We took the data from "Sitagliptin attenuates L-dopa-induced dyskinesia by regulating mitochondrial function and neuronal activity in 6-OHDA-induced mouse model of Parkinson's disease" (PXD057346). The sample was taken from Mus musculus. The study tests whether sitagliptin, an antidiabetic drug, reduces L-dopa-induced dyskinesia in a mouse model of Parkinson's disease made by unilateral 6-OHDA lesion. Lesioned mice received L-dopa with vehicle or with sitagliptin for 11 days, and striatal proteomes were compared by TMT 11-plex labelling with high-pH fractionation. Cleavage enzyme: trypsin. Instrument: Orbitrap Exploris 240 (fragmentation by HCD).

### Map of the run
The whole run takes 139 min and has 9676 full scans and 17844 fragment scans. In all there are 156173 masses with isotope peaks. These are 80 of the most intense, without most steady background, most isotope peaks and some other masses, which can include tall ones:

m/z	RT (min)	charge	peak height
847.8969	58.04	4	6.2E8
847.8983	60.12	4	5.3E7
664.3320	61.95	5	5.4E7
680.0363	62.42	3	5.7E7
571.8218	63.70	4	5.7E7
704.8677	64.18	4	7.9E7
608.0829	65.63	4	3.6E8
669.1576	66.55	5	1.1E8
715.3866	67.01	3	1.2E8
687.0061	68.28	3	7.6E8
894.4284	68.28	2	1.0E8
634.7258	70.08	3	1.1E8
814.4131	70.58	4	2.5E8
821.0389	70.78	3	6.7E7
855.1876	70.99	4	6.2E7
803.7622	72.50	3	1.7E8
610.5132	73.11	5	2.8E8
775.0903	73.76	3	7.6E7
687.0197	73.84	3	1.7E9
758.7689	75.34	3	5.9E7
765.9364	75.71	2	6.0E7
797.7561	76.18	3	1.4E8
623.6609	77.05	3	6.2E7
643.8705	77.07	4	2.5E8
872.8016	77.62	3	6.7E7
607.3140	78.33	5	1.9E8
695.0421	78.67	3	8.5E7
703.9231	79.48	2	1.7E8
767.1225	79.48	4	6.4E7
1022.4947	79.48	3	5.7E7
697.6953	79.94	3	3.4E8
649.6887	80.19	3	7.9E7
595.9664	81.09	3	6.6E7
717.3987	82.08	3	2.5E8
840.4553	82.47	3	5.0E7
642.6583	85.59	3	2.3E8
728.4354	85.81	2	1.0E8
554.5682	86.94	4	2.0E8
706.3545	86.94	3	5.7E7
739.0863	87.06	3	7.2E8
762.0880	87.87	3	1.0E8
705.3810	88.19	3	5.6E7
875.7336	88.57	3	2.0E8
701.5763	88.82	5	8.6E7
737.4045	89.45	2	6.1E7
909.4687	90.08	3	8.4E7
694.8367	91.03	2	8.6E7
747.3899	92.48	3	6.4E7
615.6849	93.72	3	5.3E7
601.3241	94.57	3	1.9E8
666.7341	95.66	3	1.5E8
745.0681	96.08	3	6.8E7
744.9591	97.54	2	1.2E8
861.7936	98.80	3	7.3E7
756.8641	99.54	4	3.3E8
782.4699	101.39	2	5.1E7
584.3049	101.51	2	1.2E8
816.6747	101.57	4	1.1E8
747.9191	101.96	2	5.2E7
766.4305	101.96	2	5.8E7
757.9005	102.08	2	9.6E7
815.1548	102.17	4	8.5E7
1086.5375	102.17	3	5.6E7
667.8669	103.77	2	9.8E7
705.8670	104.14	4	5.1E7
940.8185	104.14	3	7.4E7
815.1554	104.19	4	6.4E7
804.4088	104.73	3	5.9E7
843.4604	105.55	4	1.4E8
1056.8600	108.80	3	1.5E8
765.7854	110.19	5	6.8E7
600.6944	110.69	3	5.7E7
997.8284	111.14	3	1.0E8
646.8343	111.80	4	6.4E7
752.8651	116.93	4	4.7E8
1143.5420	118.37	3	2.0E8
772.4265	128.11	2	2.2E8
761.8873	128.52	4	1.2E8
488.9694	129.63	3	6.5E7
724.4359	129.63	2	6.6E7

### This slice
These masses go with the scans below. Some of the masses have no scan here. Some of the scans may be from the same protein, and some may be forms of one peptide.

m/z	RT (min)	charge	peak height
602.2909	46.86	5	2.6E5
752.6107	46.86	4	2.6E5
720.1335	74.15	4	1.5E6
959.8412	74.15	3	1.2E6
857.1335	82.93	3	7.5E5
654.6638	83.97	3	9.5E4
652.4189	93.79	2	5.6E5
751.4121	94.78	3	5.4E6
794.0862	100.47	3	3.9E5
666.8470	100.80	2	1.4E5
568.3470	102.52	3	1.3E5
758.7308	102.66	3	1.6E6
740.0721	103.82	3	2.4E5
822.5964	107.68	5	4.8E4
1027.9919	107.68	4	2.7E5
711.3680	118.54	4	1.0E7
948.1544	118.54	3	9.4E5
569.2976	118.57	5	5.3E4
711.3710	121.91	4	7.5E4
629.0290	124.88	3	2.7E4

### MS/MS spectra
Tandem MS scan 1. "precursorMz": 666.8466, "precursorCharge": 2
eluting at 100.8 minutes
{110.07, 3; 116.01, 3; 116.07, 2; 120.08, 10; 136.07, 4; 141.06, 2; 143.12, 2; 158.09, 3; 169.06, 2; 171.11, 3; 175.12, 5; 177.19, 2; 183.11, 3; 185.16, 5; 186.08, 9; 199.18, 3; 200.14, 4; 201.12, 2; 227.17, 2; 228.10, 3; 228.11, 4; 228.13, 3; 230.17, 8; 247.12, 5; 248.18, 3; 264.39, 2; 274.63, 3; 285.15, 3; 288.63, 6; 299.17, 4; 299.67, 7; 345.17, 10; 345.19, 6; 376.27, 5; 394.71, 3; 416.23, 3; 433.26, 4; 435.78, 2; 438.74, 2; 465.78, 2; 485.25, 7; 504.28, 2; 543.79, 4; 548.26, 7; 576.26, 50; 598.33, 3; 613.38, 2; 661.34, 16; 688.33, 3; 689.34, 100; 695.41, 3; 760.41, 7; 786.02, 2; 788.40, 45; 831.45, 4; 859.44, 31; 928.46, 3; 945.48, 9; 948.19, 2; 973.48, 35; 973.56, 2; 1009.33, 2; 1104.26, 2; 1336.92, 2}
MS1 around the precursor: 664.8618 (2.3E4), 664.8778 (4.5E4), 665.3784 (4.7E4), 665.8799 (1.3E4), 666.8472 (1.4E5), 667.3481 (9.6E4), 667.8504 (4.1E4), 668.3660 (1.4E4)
Peptide call: (+229.16)-DAC(+57.02)LVANILD
Match probability: 99%
Peaks accounted for: 143.12: internal VA-28, 158.09: internal AN-28, 171.11: internal VA, 186.08: internal AN, 199.18: internal IL-28, 200.14: internal NI-28, 227.17: internal IL, 228.13: internal NI, 230.17: intact tag, 247.12: y2, 285.15: internal VAN, 299.17: internal ANI, 345.19: b1, 416.23: b2, 548.26: a3, 576.26: b3, 661.34: a4, 689.34: b4, 760.41: a5, 788.40: b5, 831.45: a6, 859.44: b6, 945.48: a7, 973.48: b7

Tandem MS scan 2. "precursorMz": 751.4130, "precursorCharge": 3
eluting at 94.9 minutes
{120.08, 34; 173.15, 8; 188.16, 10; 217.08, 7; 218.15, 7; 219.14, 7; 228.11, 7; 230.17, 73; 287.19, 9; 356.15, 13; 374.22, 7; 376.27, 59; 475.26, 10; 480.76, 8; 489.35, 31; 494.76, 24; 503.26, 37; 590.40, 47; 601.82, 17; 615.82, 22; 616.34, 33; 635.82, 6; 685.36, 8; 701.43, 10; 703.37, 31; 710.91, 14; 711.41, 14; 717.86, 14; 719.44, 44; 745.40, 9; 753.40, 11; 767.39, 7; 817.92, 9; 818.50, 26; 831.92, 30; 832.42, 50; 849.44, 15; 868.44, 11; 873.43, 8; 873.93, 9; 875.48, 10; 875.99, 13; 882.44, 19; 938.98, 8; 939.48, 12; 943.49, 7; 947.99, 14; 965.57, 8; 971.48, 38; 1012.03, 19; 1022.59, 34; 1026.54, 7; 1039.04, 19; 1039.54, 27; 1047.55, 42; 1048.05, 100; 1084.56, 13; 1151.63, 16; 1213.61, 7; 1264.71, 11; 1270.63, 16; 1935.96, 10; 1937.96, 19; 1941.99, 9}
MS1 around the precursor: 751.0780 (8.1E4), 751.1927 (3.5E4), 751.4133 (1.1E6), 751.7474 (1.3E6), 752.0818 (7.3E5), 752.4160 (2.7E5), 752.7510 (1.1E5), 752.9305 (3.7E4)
Peptide call: (+229.16)-GSELSERIEGFVETLK(+229.16)
Match probability: 99%
Peaks accounted for: 120.08: imm(F), 217.08: internal SE, 230.17: intact tag, 287.19: b1, 374.22: b2, 376.27: y1, 475.26: a3, 489.35: y2, 494.76: b7^2, 503.26: b3, 590.40: y3, 615.82: b9^2, 616.34: b4, 635.82: b10-17^2, 685.36: b5-18, 701.43: y4-18, 703.37: b5, 710.91: y10^2, 711.41: y10^2 13C, 717.86: b11^2, 719.44: y4, 745.40: p-18^3, 767.39: b12^2, 818.50: y5, 831.92: b13^2, 832.42: b6, 873.43: b14-18^2, 873.93: b14-17^2, 875.48: y13^2, 875.99: y13^2 13C, 882.44: b14^2, 938.98: b15^2, 939.48: b15^2 13C, 965.57: y6, 971.48: b7-17, 1022.59: y7, 1084.56: b8-17, 1151.63: y8, 1213.61: b9-17, 1264.71: y9, 1270.63: b10-17

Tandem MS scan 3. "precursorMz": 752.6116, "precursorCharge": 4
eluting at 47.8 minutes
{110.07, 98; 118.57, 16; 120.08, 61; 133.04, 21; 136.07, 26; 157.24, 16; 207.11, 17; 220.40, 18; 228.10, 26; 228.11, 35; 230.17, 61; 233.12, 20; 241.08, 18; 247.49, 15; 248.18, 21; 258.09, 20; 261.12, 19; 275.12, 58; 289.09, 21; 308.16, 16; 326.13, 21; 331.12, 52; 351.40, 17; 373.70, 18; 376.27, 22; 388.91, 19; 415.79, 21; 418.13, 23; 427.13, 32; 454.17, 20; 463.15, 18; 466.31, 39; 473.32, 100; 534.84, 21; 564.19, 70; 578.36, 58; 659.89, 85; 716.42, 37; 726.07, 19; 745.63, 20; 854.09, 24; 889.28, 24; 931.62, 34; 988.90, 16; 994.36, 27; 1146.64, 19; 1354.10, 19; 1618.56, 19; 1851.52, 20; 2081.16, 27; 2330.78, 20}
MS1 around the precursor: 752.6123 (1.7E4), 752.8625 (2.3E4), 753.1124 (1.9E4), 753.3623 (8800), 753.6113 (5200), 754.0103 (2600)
Peptide call: HHC(+57.02)EPYTSFC(+57.02)QEIYSHTK(+229.16)PK(+229.16)
Match probability: 99%
Peaks accounted for: 110.07: imm(H), 120.08: imm(F), 133.04: imm(C(cam)), 136.07: imm(Y), 230.17: intact tag, 233.12: internal PY-28, 261.12: internal PY, 275.12: b2, 289.09: internal C(+57.02)Q, 331.12: b5^2, 376.27: y1, 415.79: y3^2, 418.13: internal C(+57.02)QE, 427.13: internal HC(+57.02)E, 454.17: b7-18^2, 466.31: y4^2, 473.32: y2, 534.84: y5^2, 564.19: b4, 578.36: y6^2, 659.89: y7^2, 716.42: y8^2, 931.62: y4, 994.36: b8-18

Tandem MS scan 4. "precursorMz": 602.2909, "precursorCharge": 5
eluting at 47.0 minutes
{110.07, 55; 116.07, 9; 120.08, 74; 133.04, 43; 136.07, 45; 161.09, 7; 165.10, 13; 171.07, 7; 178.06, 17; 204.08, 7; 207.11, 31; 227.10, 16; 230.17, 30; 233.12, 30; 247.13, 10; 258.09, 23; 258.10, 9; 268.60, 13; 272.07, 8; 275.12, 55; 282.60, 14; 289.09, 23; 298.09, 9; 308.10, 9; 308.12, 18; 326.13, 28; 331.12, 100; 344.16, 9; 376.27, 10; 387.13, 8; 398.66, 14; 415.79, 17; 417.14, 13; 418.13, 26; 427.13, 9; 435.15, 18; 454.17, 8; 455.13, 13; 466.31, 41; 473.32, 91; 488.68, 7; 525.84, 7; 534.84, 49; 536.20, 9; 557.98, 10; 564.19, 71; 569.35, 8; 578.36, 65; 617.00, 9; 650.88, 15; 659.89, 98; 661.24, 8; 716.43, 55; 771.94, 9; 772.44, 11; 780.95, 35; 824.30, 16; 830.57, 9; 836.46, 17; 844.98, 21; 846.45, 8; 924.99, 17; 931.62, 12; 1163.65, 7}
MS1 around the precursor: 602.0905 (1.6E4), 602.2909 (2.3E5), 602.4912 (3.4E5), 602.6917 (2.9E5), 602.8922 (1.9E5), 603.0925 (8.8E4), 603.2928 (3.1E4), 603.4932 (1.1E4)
The same neutral mass as scan 3, in a different charge state. The peaks in common include that scan's y2, y3^2, y4, y4^2, y5^2, y6^2, y7^2 and y8^2.
Peptide call: HHC(+57.02)EPYTSFC(+57.02)QEIYSHTK(+229.16)PK(+229.16)
Match probability: 99%
Peaks accounted for: 110.07: imm(H), 120.08: imm(F), 133.04: imm(C(cam)), 136.07: imm(Y), 227.10: internal EP, 230.17: intact tag, 247.13: a2, 258.10: internal QE, 275.12: b2, 282.60: b4^2, 289.09: internal C(+57.02)Q, 298.09: internal HC(+57.02), 308.10: internal FC(+57.02), 331.12: b5^2, 376.27: y1, 387.13: internal C(+57.02)EP, 415.79: y3^2, 417.14: b3-18, 418.13: internal C(+57.02)QE, 427.13: internal HC(+57.02)E, 435.15: b3, 454.17: b7-18^2, 466.31: y4^2, 473.32: y2, 525.84: y5-18^2, 534.84: y5^2, 536.20: a4, 564.19: b4, 569.35: y6-18^2, 578.36: y6^2, 617.00: y11^3, 650.88: y7-18^2, 659.89: y7^2, 661.24: b5, 716.43: y8^2, 771.94: y9-18^2, 772.44: y9-18^2 13C, 780.95: y9^2, 824.30: b6, 830.57: y3, 836.46: y10-17^2, 844.98: y10^2, 924.99: y11^2, 931.62: y4

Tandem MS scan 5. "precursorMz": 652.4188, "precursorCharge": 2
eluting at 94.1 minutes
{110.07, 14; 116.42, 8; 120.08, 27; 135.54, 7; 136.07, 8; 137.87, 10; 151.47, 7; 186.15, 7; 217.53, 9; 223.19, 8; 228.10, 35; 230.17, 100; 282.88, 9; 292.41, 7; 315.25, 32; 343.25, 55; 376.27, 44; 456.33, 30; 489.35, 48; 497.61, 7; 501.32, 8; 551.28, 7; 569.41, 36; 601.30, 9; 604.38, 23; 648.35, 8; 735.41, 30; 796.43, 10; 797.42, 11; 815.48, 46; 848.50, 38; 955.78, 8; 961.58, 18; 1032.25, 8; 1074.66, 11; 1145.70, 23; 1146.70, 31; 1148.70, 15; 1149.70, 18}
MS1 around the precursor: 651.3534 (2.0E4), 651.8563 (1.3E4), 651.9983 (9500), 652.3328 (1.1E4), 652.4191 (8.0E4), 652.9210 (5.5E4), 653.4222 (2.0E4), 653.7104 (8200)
Peptide call: (+229.16)-LILMDLK(+229.16)
Match probability: 95%
Peaks accounted for: 230.17: intact tag, 315.25: a1, 343.25: b1, 376.27: y1, 456.33: b2, 489.35: y2, 569.41: b3, 604.38: y3, 735.41: y4, 815.48: b5, 848.50: y5, 961.58: y6

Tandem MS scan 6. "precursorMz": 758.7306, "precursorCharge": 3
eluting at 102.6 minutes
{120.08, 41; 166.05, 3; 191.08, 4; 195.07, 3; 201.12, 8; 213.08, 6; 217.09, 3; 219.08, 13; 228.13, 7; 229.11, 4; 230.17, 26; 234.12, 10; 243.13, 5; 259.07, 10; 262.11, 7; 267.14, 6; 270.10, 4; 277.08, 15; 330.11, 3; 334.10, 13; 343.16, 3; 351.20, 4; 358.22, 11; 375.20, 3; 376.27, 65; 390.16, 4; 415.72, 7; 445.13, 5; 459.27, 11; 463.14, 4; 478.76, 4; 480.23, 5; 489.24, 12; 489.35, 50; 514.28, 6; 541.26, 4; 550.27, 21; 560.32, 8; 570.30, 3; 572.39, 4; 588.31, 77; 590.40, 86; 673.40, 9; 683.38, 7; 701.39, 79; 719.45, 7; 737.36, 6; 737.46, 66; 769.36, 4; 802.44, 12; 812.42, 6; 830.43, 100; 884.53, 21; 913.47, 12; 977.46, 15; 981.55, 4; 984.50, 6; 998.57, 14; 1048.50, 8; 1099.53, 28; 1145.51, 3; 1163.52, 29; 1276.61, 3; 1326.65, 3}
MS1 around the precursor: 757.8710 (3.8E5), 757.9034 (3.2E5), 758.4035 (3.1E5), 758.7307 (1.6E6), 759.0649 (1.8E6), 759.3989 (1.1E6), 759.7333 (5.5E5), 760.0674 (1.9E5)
Peptide call: (+229.16)-QTELEM(+15.99)ADLNFFTLK(+229.16)
Match probability: 99%
Peaks accounted for: 120.08: imm(F), 191.08: internal M(+15.99)A-28, 201.12: internal DL-28, 219.08: internal M(+15.99)A, 228.13: internal LN, 229.11: internal DL, 230.17: intact tag, 234.12: internal NF-28, 243.13: internal EL, 259.07: internal EM(+15.99)-18, 262.11: internal NF, 277.08: internal EM(+15.99), 334.10: internal M(+15.99)AD, 343.16: internal DLN, 358.22: b1, 375.20: internal LNF, 376.27: y1, 390.16: internal LEM(+15.99), 459.27: b2, 463.14: internal EM(+15.99)AD, 489.35: y2, 560.32: a3, 570.30: b3-18, 572.39: y3-18, 588.31: b3, 590.40: y3, 673.40: a4, 683.38: b4-18, 701.39: b4, 719.45: y4-18, 737.46: y4, 802.44: a5, 812.42: b5-18, 830.43: b5, 884.53: y5, 913.47: b6-64, 977.46: b6, 981.55: y6-17, 984.50: b7-64, 998.57: y6, 1048.50: b7, 1099.53: b8-64, 1145.51: b8-18, 1163.52: b8, 1276.61: b9, 1326.65: b10-64

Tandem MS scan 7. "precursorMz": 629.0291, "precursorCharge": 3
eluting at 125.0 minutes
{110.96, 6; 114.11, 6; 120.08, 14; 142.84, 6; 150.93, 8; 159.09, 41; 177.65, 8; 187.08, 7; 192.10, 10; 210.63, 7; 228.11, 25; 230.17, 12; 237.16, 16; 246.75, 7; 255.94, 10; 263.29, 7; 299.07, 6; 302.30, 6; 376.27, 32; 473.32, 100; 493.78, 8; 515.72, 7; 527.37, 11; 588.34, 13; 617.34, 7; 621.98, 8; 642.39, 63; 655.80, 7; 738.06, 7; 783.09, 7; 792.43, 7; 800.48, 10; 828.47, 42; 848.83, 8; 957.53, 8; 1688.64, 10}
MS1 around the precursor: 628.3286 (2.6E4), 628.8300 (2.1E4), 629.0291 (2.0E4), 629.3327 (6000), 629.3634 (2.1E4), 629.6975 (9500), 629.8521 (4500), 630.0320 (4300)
Peptide call: (+229.16)-ILADWWAVLDPK(+229.16)
Match probability: 99%
Peaks accounted for: 159.09: imm(W), 230.17: intact tag, 237.16: y2^2, 376.27: y1, 473.32: y2, 527.37: b3, 588.34: y3, 642.39: b4, 800.48: a5, 828.47: b5

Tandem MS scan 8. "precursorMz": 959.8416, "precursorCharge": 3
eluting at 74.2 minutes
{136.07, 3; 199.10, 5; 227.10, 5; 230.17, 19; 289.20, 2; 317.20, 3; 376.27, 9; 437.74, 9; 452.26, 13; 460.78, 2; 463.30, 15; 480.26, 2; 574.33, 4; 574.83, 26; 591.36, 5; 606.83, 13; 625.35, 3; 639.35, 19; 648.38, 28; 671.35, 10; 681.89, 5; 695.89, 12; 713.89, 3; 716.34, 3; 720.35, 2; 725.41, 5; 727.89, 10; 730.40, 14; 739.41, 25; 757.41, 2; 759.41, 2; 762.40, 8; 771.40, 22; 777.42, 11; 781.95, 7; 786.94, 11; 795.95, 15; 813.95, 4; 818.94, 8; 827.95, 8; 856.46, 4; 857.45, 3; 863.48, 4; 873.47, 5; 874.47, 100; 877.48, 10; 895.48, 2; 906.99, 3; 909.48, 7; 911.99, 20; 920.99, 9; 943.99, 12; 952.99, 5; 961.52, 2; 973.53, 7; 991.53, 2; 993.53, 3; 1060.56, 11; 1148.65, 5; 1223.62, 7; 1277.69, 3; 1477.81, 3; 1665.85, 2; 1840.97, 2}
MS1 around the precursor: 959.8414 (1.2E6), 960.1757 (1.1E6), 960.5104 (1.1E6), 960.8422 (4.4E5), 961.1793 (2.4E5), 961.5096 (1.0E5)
Peptide call: (+229.16)-SYM(+15.99)K(+229.16)IDELSLYSVPEGQSK(+229.16)
Match probability: 99%
Peaks accounted for: 136.07: imm(Y), 199.10: internal PE-28, 227.10: internal PE, 230.17: intact tag, 289.20: a1, 317.20: b1, 376.27: y1, 437.74: y6^2, 452.26: a2, 463.30: y2, 480.26: b2, 574.33: y3-17, 591.36: y3, 606.83: b6^2, 648.38: y4, 671.35: b7^2, 727.89: b8^2, 759.41: y5-18, 762.40: b9-18^2, 771.40: b9^2, 777.42: y5, 818.94: b10-18^2, 827.95: b10^2, 856.46: y6-18, 857.45: y6-17, 874.47: y6, 909.48: b11^2, 943.99: b12-18^2, 952.99: b12^2, 973.53: y7, 993.53: b13-18^2, 1060.56: y8, 1148.65: b6-64, 1223.62: y9, 1277.69: b7-64, 1477.81: b9-64, 1665.85: y13, 1840.97: b12-64

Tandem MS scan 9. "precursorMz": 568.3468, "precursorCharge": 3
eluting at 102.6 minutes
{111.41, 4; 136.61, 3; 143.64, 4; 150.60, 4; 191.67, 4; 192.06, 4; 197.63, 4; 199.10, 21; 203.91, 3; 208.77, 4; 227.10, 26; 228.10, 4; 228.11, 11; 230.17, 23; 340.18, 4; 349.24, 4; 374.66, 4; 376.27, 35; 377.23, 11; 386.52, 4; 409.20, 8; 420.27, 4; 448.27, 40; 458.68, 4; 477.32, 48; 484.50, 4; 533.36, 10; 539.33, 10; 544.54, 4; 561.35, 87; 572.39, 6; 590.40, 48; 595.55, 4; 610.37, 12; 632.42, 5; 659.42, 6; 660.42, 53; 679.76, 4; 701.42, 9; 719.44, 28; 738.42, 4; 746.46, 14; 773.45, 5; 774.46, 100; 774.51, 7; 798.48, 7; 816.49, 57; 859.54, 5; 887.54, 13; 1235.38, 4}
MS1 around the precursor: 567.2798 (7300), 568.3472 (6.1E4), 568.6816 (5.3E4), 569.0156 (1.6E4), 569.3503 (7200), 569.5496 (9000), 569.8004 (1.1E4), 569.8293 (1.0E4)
Peptide call: (+229.16)-FALVNLPELTK(+229.16)
Match probability: 99%
Peaks accounted for: 199.10: internal PE-28, 227.10: internal PE, 230.17: intact tag, 340.18: internal LPE, 349.24: a1, 376.27: y1, 377.23: b1, 420.27: a2, 448.27: b2, 477.32: y2, 533.36: a3, 561.35: b3, 572.39: y3-18, 590.40: y3, 632.42: a4, 660.42: b4, 701.42: y4-18, 719.44: y4, 746.46: a5, 774.46: b5, 798.48: y5-18, 816.49: y5, 859.54: a6, 887.54: b6

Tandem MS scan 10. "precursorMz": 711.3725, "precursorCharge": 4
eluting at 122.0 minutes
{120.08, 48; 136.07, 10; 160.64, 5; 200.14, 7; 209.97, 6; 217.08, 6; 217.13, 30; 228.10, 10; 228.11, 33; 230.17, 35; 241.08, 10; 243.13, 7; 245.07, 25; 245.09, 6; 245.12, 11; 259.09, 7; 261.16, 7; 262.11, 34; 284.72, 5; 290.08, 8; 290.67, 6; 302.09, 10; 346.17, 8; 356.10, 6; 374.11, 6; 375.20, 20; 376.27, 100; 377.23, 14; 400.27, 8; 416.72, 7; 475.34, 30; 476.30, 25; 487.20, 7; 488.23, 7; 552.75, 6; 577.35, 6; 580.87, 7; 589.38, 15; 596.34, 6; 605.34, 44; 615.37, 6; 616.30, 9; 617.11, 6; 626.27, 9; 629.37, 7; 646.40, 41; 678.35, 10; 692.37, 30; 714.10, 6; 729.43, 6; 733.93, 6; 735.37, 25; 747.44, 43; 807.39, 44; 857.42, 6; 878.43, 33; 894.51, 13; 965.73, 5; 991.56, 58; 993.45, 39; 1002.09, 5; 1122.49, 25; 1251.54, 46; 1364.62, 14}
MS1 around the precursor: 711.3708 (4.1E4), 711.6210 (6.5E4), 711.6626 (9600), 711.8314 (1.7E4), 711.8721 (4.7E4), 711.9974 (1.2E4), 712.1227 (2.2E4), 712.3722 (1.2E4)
Peptide call: (+229.16)-FVESDADEELLFNIPFTGNVK(+229.16)
Match probability: 90%
Peaks accounted for: 120.08: imm(F), 217.08: internal ES, 217.13: internal PF-28, 230.17: intact tag, 241.08: internal EE-18, 243.13: internal EL, 245.07: internal DE, 245.12: internal PF, 259.09: internal EE, 261.16: internal LF, 262.11: internal FN, 302.09: internal DAD, 346.17: internal PFT, 356.10: internal DEE-18, 374.11: internal DEE, 375.20: internal LFN, 376.27: y1, 377.23: b1, 475.34: y2, 476.30: b2, 487.20: internal DEEL, 577.35: a3, 589.38: y3, 605.34: b3, 616.30: internal PFTGNV, 629.37: y4-17, 646.40: y4, 692.37: b4, 729.43: y5-18, 747.44: y5, 807.39: b5, 878.43: b6, 894.51: y6, 991.56: y7, 993.45: b7, 1122.49: b8, 1251.54: b9, 1364.62: b10

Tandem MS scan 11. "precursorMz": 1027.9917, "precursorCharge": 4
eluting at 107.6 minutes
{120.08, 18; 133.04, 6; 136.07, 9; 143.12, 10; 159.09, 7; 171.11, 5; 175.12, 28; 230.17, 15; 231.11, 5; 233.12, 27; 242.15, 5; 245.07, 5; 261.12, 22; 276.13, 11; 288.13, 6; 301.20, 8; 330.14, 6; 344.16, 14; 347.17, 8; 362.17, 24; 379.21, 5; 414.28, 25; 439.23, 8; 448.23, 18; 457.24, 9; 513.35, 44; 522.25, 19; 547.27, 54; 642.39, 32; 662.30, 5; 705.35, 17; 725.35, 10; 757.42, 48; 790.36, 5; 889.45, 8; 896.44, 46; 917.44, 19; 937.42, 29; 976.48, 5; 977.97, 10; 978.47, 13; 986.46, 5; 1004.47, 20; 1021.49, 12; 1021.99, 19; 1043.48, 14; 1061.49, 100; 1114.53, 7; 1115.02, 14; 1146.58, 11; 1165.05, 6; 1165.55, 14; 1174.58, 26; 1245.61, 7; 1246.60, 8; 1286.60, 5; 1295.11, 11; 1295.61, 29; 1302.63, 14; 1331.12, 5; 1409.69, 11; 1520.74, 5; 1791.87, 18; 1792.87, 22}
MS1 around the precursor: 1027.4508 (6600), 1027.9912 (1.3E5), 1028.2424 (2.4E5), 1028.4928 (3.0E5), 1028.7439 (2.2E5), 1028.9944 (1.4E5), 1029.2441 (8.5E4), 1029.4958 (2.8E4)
Peptide call: (+229.16)-AIVEDC(+57.02)SGIQFAPYTWSYPGIDK(+229.16)DFQDSGLDR
Match probability: 99%
Peaks accounted for: 120.08: imm(F), 133.04: imm(C(cam)), 136.07: imm(Y), 143.12: internal GI-28, 159.09: imm(W), 171.11: internal GI, 175.12: y1, 230.17: intact tag, 233.12: internal PY-28, 242.15: internal IQ, 245.07: internal ED, 261.12: internal PY, 276.13: internal QF, 288.13: internal TW, 301.20: b1, 344.16: internal PYT-18, 347.17: internal QFA, 362.17: internal PYT, 414.28: b2, 513.35: b3, 547.27: y5, 642.39: b4, 662.30: y6, 705.35: y10^2, 757.42: b5, 790.36: y7, 889.45: a6, 896.44: y14^2, 917.44: b6, 937.42: y8, 976.48: a7, 977.97: y15^2, 978.47: y15^2 13C, 986.46: b7-18, 1004.47: b7, 1021.49: y16^2, 1021.99: y16^2 13C, 1043.48: b8-18, 1061.49: b8, 1114.53: y17^2, 1115.02: y17^2 13C, 1146.58: a9, 1165.05: y18^2, 1165.55: y18^2 13C, 1174.58: b9, 1286.60: y20-17^2, 1295.11: y20^2, 1295.61: y20^2 13C, 1302.63: b10, 1409.69: y10, 1520.74: b12, 1791.87: y14, 1792.87: y14 13C

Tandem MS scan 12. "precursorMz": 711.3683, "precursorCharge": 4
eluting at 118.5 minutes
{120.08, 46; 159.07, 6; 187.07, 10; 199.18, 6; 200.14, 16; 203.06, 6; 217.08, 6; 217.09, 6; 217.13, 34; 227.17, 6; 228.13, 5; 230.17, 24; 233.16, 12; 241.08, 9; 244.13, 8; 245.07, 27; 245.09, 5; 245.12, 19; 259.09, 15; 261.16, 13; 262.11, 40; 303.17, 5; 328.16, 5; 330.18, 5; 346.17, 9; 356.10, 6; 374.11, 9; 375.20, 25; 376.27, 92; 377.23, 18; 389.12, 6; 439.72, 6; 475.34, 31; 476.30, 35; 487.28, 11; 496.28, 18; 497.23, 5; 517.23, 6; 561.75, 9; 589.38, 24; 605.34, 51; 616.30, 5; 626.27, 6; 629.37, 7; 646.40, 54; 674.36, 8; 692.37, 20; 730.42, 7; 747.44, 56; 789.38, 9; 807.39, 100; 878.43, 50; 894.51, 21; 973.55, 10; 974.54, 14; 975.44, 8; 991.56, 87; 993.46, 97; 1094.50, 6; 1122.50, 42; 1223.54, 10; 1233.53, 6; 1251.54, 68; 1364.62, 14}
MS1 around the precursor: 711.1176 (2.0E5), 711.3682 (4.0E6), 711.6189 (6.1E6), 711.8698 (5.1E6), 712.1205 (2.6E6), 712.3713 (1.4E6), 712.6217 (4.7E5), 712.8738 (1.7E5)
Same precursor as scan 10, but 4 min earlier. Shared peaks include scan 10's b10, y1, y2, y3, y4, y5, y6 and y7.
Peptide call: (+229.16)-FVESDADEELLFNIPFTGNVK(+229.16)
Match probability: 99%
Peaks accounted for: 120.08: imm(F), 159.07: internal TG, 187.07: internal DA, 199.18: internal LL-28, 200.14: internal NI-28, 203.06: internal SD, 217.08: internal ES, 217.13: internal PF-28, 227.17: internal LL, 228.13: internal NI, 230.17: intact tag, 233.16: internal LF-28, 241.08: internal EE-18, 245.07: internal DE, 245.12: internal PF, 259.09: internal EE, 261.16: internal LF, 262.11: internal FN, 328.16: internal PFT-18, 346.17: internal PFT, 356.10: internal DEE-18, 374.11: internal DEE, 375.20: internal LFN, 376.27: y1, 377.23: b1, 389.12: internal SDAD, 475.34: y2, 476.30: b2, 487.28: y7-18^2, 496.28: y7^2, 517.23: internal PFTGN, 589.38: y3, 605.34: b3, 616.30: internal PFTGNV, 629.37: y4-17, 646.40: y4, 674.36: b4-18, 692.37: b4, 730.42: y5-17, 747.44: y5, 789.38: b5-18, 807.39: b5, 878.43: b6, 894.51: y6, 973.55: y7-18, 974.54: y7-17, 975.44: b7-18, 991.56: y7, 993.46: b7, 1094.50: a8, 1122.50: b8, 1223.54: a9, 1233.53: b9-18, 1251.54: b9, 1364.62: b10

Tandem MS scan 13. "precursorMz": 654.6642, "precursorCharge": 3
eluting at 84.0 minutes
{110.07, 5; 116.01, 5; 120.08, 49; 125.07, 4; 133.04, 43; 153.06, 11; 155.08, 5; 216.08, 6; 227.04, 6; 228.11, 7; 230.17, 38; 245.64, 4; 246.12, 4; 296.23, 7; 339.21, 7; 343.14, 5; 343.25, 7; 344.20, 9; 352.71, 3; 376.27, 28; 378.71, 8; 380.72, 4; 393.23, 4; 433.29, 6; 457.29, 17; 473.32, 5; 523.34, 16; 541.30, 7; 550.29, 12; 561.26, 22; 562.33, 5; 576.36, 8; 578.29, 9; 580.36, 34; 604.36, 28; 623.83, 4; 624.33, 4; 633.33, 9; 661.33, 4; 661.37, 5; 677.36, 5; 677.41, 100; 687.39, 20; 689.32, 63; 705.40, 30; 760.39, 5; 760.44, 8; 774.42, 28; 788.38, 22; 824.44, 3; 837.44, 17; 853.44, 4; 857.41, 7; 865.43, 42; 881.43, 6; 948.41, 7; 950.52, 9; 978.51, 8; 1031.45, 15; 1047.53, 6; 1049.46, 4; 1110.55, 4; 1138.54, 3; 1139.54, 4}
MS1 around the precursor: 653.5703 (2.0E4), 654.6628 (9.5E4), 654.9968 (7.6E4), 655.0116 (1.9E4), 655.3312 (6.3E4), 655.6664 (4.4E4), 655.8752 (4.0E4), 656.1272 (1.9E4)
Peptide call: (+229.16)-IGGFTC(+57.02)LC(+57.02)M(+15.99)PGFK(+229.16)
Match probability: 99%
Peaks accounted for: 120.08: imm(F), 133.04: imm(C(cam)), 155.08: internal PG, 230.17: intact tag, 339.21: y4^2, 343.25: b1, 376.27: y1, 457.29: b3, 523.34: y2, 576.36: a4, 580.36: y3, 604.36: b4, 633.33: p-64^3, 677.41: y4, 687.39: b5-18, 705.40: b5, 760.44: y5-64, 824.44: y5, 837.44: a6, 865.43: b6, 950.52: a7, 978.51: b7, 1110.55: a8, 1138.54: b8, 1139.54: b8 13C

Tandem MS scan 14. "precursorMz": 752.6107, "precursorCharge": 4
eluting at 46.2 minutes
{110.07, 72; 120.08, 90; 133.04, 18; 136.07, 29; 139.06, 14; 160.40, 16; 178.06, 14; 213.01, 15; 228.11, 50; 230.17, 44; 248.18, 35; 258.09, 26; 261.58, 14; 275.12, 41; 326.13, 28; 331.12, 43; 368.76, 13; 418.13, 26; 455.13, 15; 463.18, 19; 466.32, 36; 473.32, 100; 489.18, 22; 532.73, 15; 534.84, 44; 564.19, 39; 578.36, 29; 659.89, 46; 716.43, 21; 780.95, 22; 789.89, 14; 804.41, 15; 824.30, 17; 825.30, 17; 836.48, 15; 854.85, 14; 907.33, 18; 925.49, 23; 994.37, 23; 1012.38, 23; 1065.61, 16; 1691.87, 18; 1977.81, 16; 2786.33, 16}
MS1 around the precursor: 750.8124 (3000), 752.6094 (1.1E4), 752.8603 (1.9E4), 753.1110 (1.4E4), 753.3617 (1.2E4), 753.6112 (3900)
The same precursor as scan 3, but 2 min earlier. The peaks in common include scan 3's b4, b5^2, y2, y4^2, y5^2, y6^2, y7^2 and y8^2.
Peptide call: HHC(+57.02)EPYTSFC(+57.02)QEIYSHTK(+229.16)PK(+229.16)
Match probability: 99%
Peaks accounted for: 110.07: imm(H), 120.08: imm(F), 133.04: imm(C(cam)), 136.07: imm(Y), 230.17: intact tag, 275.12: b2, 331.12: b5^2, 418.13: internal C(+57.02)QE, 463.18: b7^2, 466.32: y4^2, 473.32: y2, 534.84: y5^2, 564.19: b4, 578.36: y6^2, 659.89: y7^2, 716.43: y8^2, 780.95: y9^2, 824.30: b6, 825.30: b6 13C, 907.33: b7-18, 994.37: b8-18, 1012.38: b8

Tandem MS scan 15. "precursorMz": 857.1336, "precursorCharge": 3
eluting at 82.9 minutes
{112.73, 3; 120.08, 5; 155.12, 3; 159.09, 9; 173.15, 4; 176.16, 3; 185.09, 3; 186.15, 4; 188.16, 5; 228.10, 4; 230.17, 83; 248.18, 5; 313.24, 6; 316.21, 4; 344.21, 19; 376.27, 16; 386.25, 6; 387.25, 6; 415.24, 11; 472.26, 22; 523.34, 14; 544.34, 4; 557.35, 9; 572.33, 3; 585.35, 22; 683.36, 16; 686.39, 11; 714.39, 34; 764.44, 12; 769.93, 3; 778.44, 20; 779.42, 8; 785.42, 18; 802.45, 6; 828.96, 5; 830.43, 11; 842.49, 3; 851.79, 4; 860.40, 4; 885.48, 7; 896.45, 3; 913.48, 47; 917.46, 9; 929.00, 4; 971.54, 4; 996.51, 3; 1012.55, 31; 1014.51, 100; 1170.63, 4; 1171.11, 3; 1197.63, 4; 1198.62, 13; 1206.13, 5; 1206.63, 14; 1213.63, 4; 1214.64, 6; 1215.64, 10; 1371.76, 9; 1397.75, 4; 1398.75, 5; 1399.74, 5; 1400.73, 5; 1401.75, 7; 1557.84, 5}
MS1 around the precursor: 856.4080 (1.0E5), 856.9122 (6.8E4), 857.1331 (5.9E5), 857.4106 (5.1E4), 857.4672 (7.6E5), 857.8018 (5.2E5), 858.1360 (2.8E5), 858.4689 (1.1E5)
Peptide call: (+229.16)-NAGIEAQVWK(+229.16)PSFC(+57.02)FK(+229.16)
Match probability: 99%
Peaks accounted for: 120.08: imm(F), 159.09: imm(W), 185.09: internal PS, 230.17: intact tag, 316.21: a1, 344.21: b1, 376.27: y1, 387.25: a2, 415.24: b2, 472.26: b3, 523.34: y2, 544.34: internal WK(+229.16), 557.35: a4, 585.35: b4, 683.36: y3, 686.39: y7^2, 714.39: b5, 769.93: b10-17^2, 778.44: b10^2, 779.42: y8^2, 785.42: b6, 828.96: y9^2, 830.43: y4, 885.48: a7, 896.45: b7-17, 913.48: b7, 917.46: y5, 996.51: y6-18, 1012.55: b8, 1014.51: y6, 1170.63: a9, 1198.62: b9, 1371.76: y7, 1557.84: y8

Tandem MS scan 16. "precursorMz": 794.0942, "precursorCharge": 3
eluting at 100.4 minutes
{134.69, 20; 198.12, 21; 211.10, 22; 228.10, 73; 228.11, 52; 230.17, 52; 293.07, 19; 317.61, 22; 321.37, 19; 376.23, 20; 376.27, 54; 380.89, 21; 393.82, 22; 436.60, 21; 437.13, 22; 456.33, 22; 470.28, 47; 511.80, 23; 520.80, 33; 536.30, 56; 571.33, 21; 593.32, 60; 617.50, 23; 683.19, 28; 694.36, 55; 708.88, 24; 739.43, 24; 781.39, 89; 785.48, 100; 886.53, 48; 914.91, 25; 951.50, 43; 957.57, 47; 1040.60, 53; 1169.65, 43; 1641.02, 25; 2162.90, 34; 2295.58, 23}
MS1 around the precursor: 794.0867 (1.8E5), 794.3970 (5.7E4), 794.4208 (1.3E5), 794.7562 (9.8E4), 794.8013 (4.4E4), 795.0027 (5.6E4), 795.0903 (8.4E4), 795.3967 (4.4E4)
Peptide call: (+229.16)-IITLDTATEIEGLSTGC(+57.02)K(+229.16)
Match probability: 99%
Peaks accounted for: 230.17: intact tag, 376.27: y1, 456.33: b2, 536.30: y2, 593.32: y3, 694.36: y4, 781.39: y5, 785.48: b5, 886.53: b6, 951.50: y7, 957.57: b7, 1040.60: b8-18, 1169.65: b9-18

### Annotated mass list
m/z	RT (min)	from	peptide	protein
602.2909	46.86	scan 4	HHC(+57.02)EPYTSFC(+57.02)QEIYSHTK(+229.16)PK(+229.16)	Apoo
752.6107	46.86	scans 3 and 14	HHC(+57.02)EPYTSFC(+57.02)QEIYSHTK(+229.16)PK(+229.16)	Apoo
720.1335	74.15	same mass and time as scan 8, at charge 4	(+229.16)-SYM(+15.99)K(+229.16)IDELSLYSVPEGQSK(+229.16)	Apoo
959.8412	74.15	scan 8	(+229.16)-SYM(+15.99)K(+229.16)IDELSLYSVPEGQSK(+229.16)	Apoo
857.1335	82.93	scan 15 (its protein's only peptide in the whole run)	(+229.16)-NAGIEAQVWK(+229.16)PSFC(+57.02)FK(+229.16)	Synpo (rests on one peptide)
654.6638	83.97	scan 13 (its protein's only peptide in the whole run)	(+229.16)-IGGFTC(+57.02)LC(+57.02)M(+15.99)PGFK(+229.16)	Notch2 (rests on one peptide)
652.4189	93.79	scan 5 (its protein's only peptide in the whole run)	(+229.16)-LILMDLK(+229.16)	Msto1 (rests on one peptide)
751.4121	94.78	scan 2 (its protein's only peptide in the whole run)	(+229.16)-GSELSERIEGFVETLK(+229.16)	Eif2b2 (rests on one peptide)
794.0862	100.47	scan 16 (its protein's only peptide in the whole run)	(+229.16)-IITLDTATEIEGLSTGC(+57.02)K(+229.16)	Zbtb33 (rests on one peptide)
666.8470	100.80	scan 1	(+229.16)-DAC(+57.02)LVANILD	Vps53
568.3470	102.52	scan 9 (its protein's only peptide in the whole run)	(+229.16)-FALVNLPELTK(+229.16)	Lrrn2 (rests on one peptide)
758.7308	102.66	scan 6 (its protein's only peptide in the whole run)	(+229.16)-QTELEM(+15.99)ADLNFFTLK(+229.16)	Adcy1 (rests on one peptide)
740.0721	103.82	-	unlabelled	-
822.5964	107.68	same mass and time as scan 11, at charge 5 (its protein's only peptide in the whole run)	(+229.16)-AIVEDC(+57.02)SGIQFAPYTWSYPGIDK(+229.16)DFQDSGLDR	Tbcc (rests on one peptide)
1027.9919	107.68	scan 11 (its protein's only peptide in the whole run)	(+229.16)-AIVEDC(+57.02)SGIQFAPYTWSYPGIDK(+229.16)DFQDSGLDR	Tbcc (rests on one peptide)
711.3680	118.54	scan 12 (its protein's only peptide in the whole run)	(+229.16)-FVESDADEELLFNIPFTGNVK(+229.16)	Pithd1 (rests on one peptide)
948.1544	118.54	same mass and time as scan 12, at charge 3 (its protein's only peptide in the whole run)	(+229.16)-FVESDADEELLFNIPFTGNVK(+229.16)	Pithd1 (rests on one peptide)
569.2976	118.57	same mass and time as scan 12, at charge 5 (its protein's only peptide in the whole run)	(+229.16)-FVESDADEELLFNIPFTGNVK(+229.16)	Pithd1 (rests on one peptide)
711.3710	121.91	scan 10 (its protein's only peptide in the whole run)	(+229.16)-FVESDADEELLFNIPFTGNVK(+229.16)	Pithd1 (rests on one peptide)
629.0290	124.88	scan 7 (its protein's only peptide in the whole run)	(+229.16)-ILADWWAVLDPK(+229.16)	Bbx (rests on one peptide)

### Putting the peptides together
- Scans 3, 4, 8 and 14: 2 peptides of MICOS complex subunit Mic26 (Apoo, Q9DCZ4). These scans cover residues 33-51 and 69-88 of its 198 residues.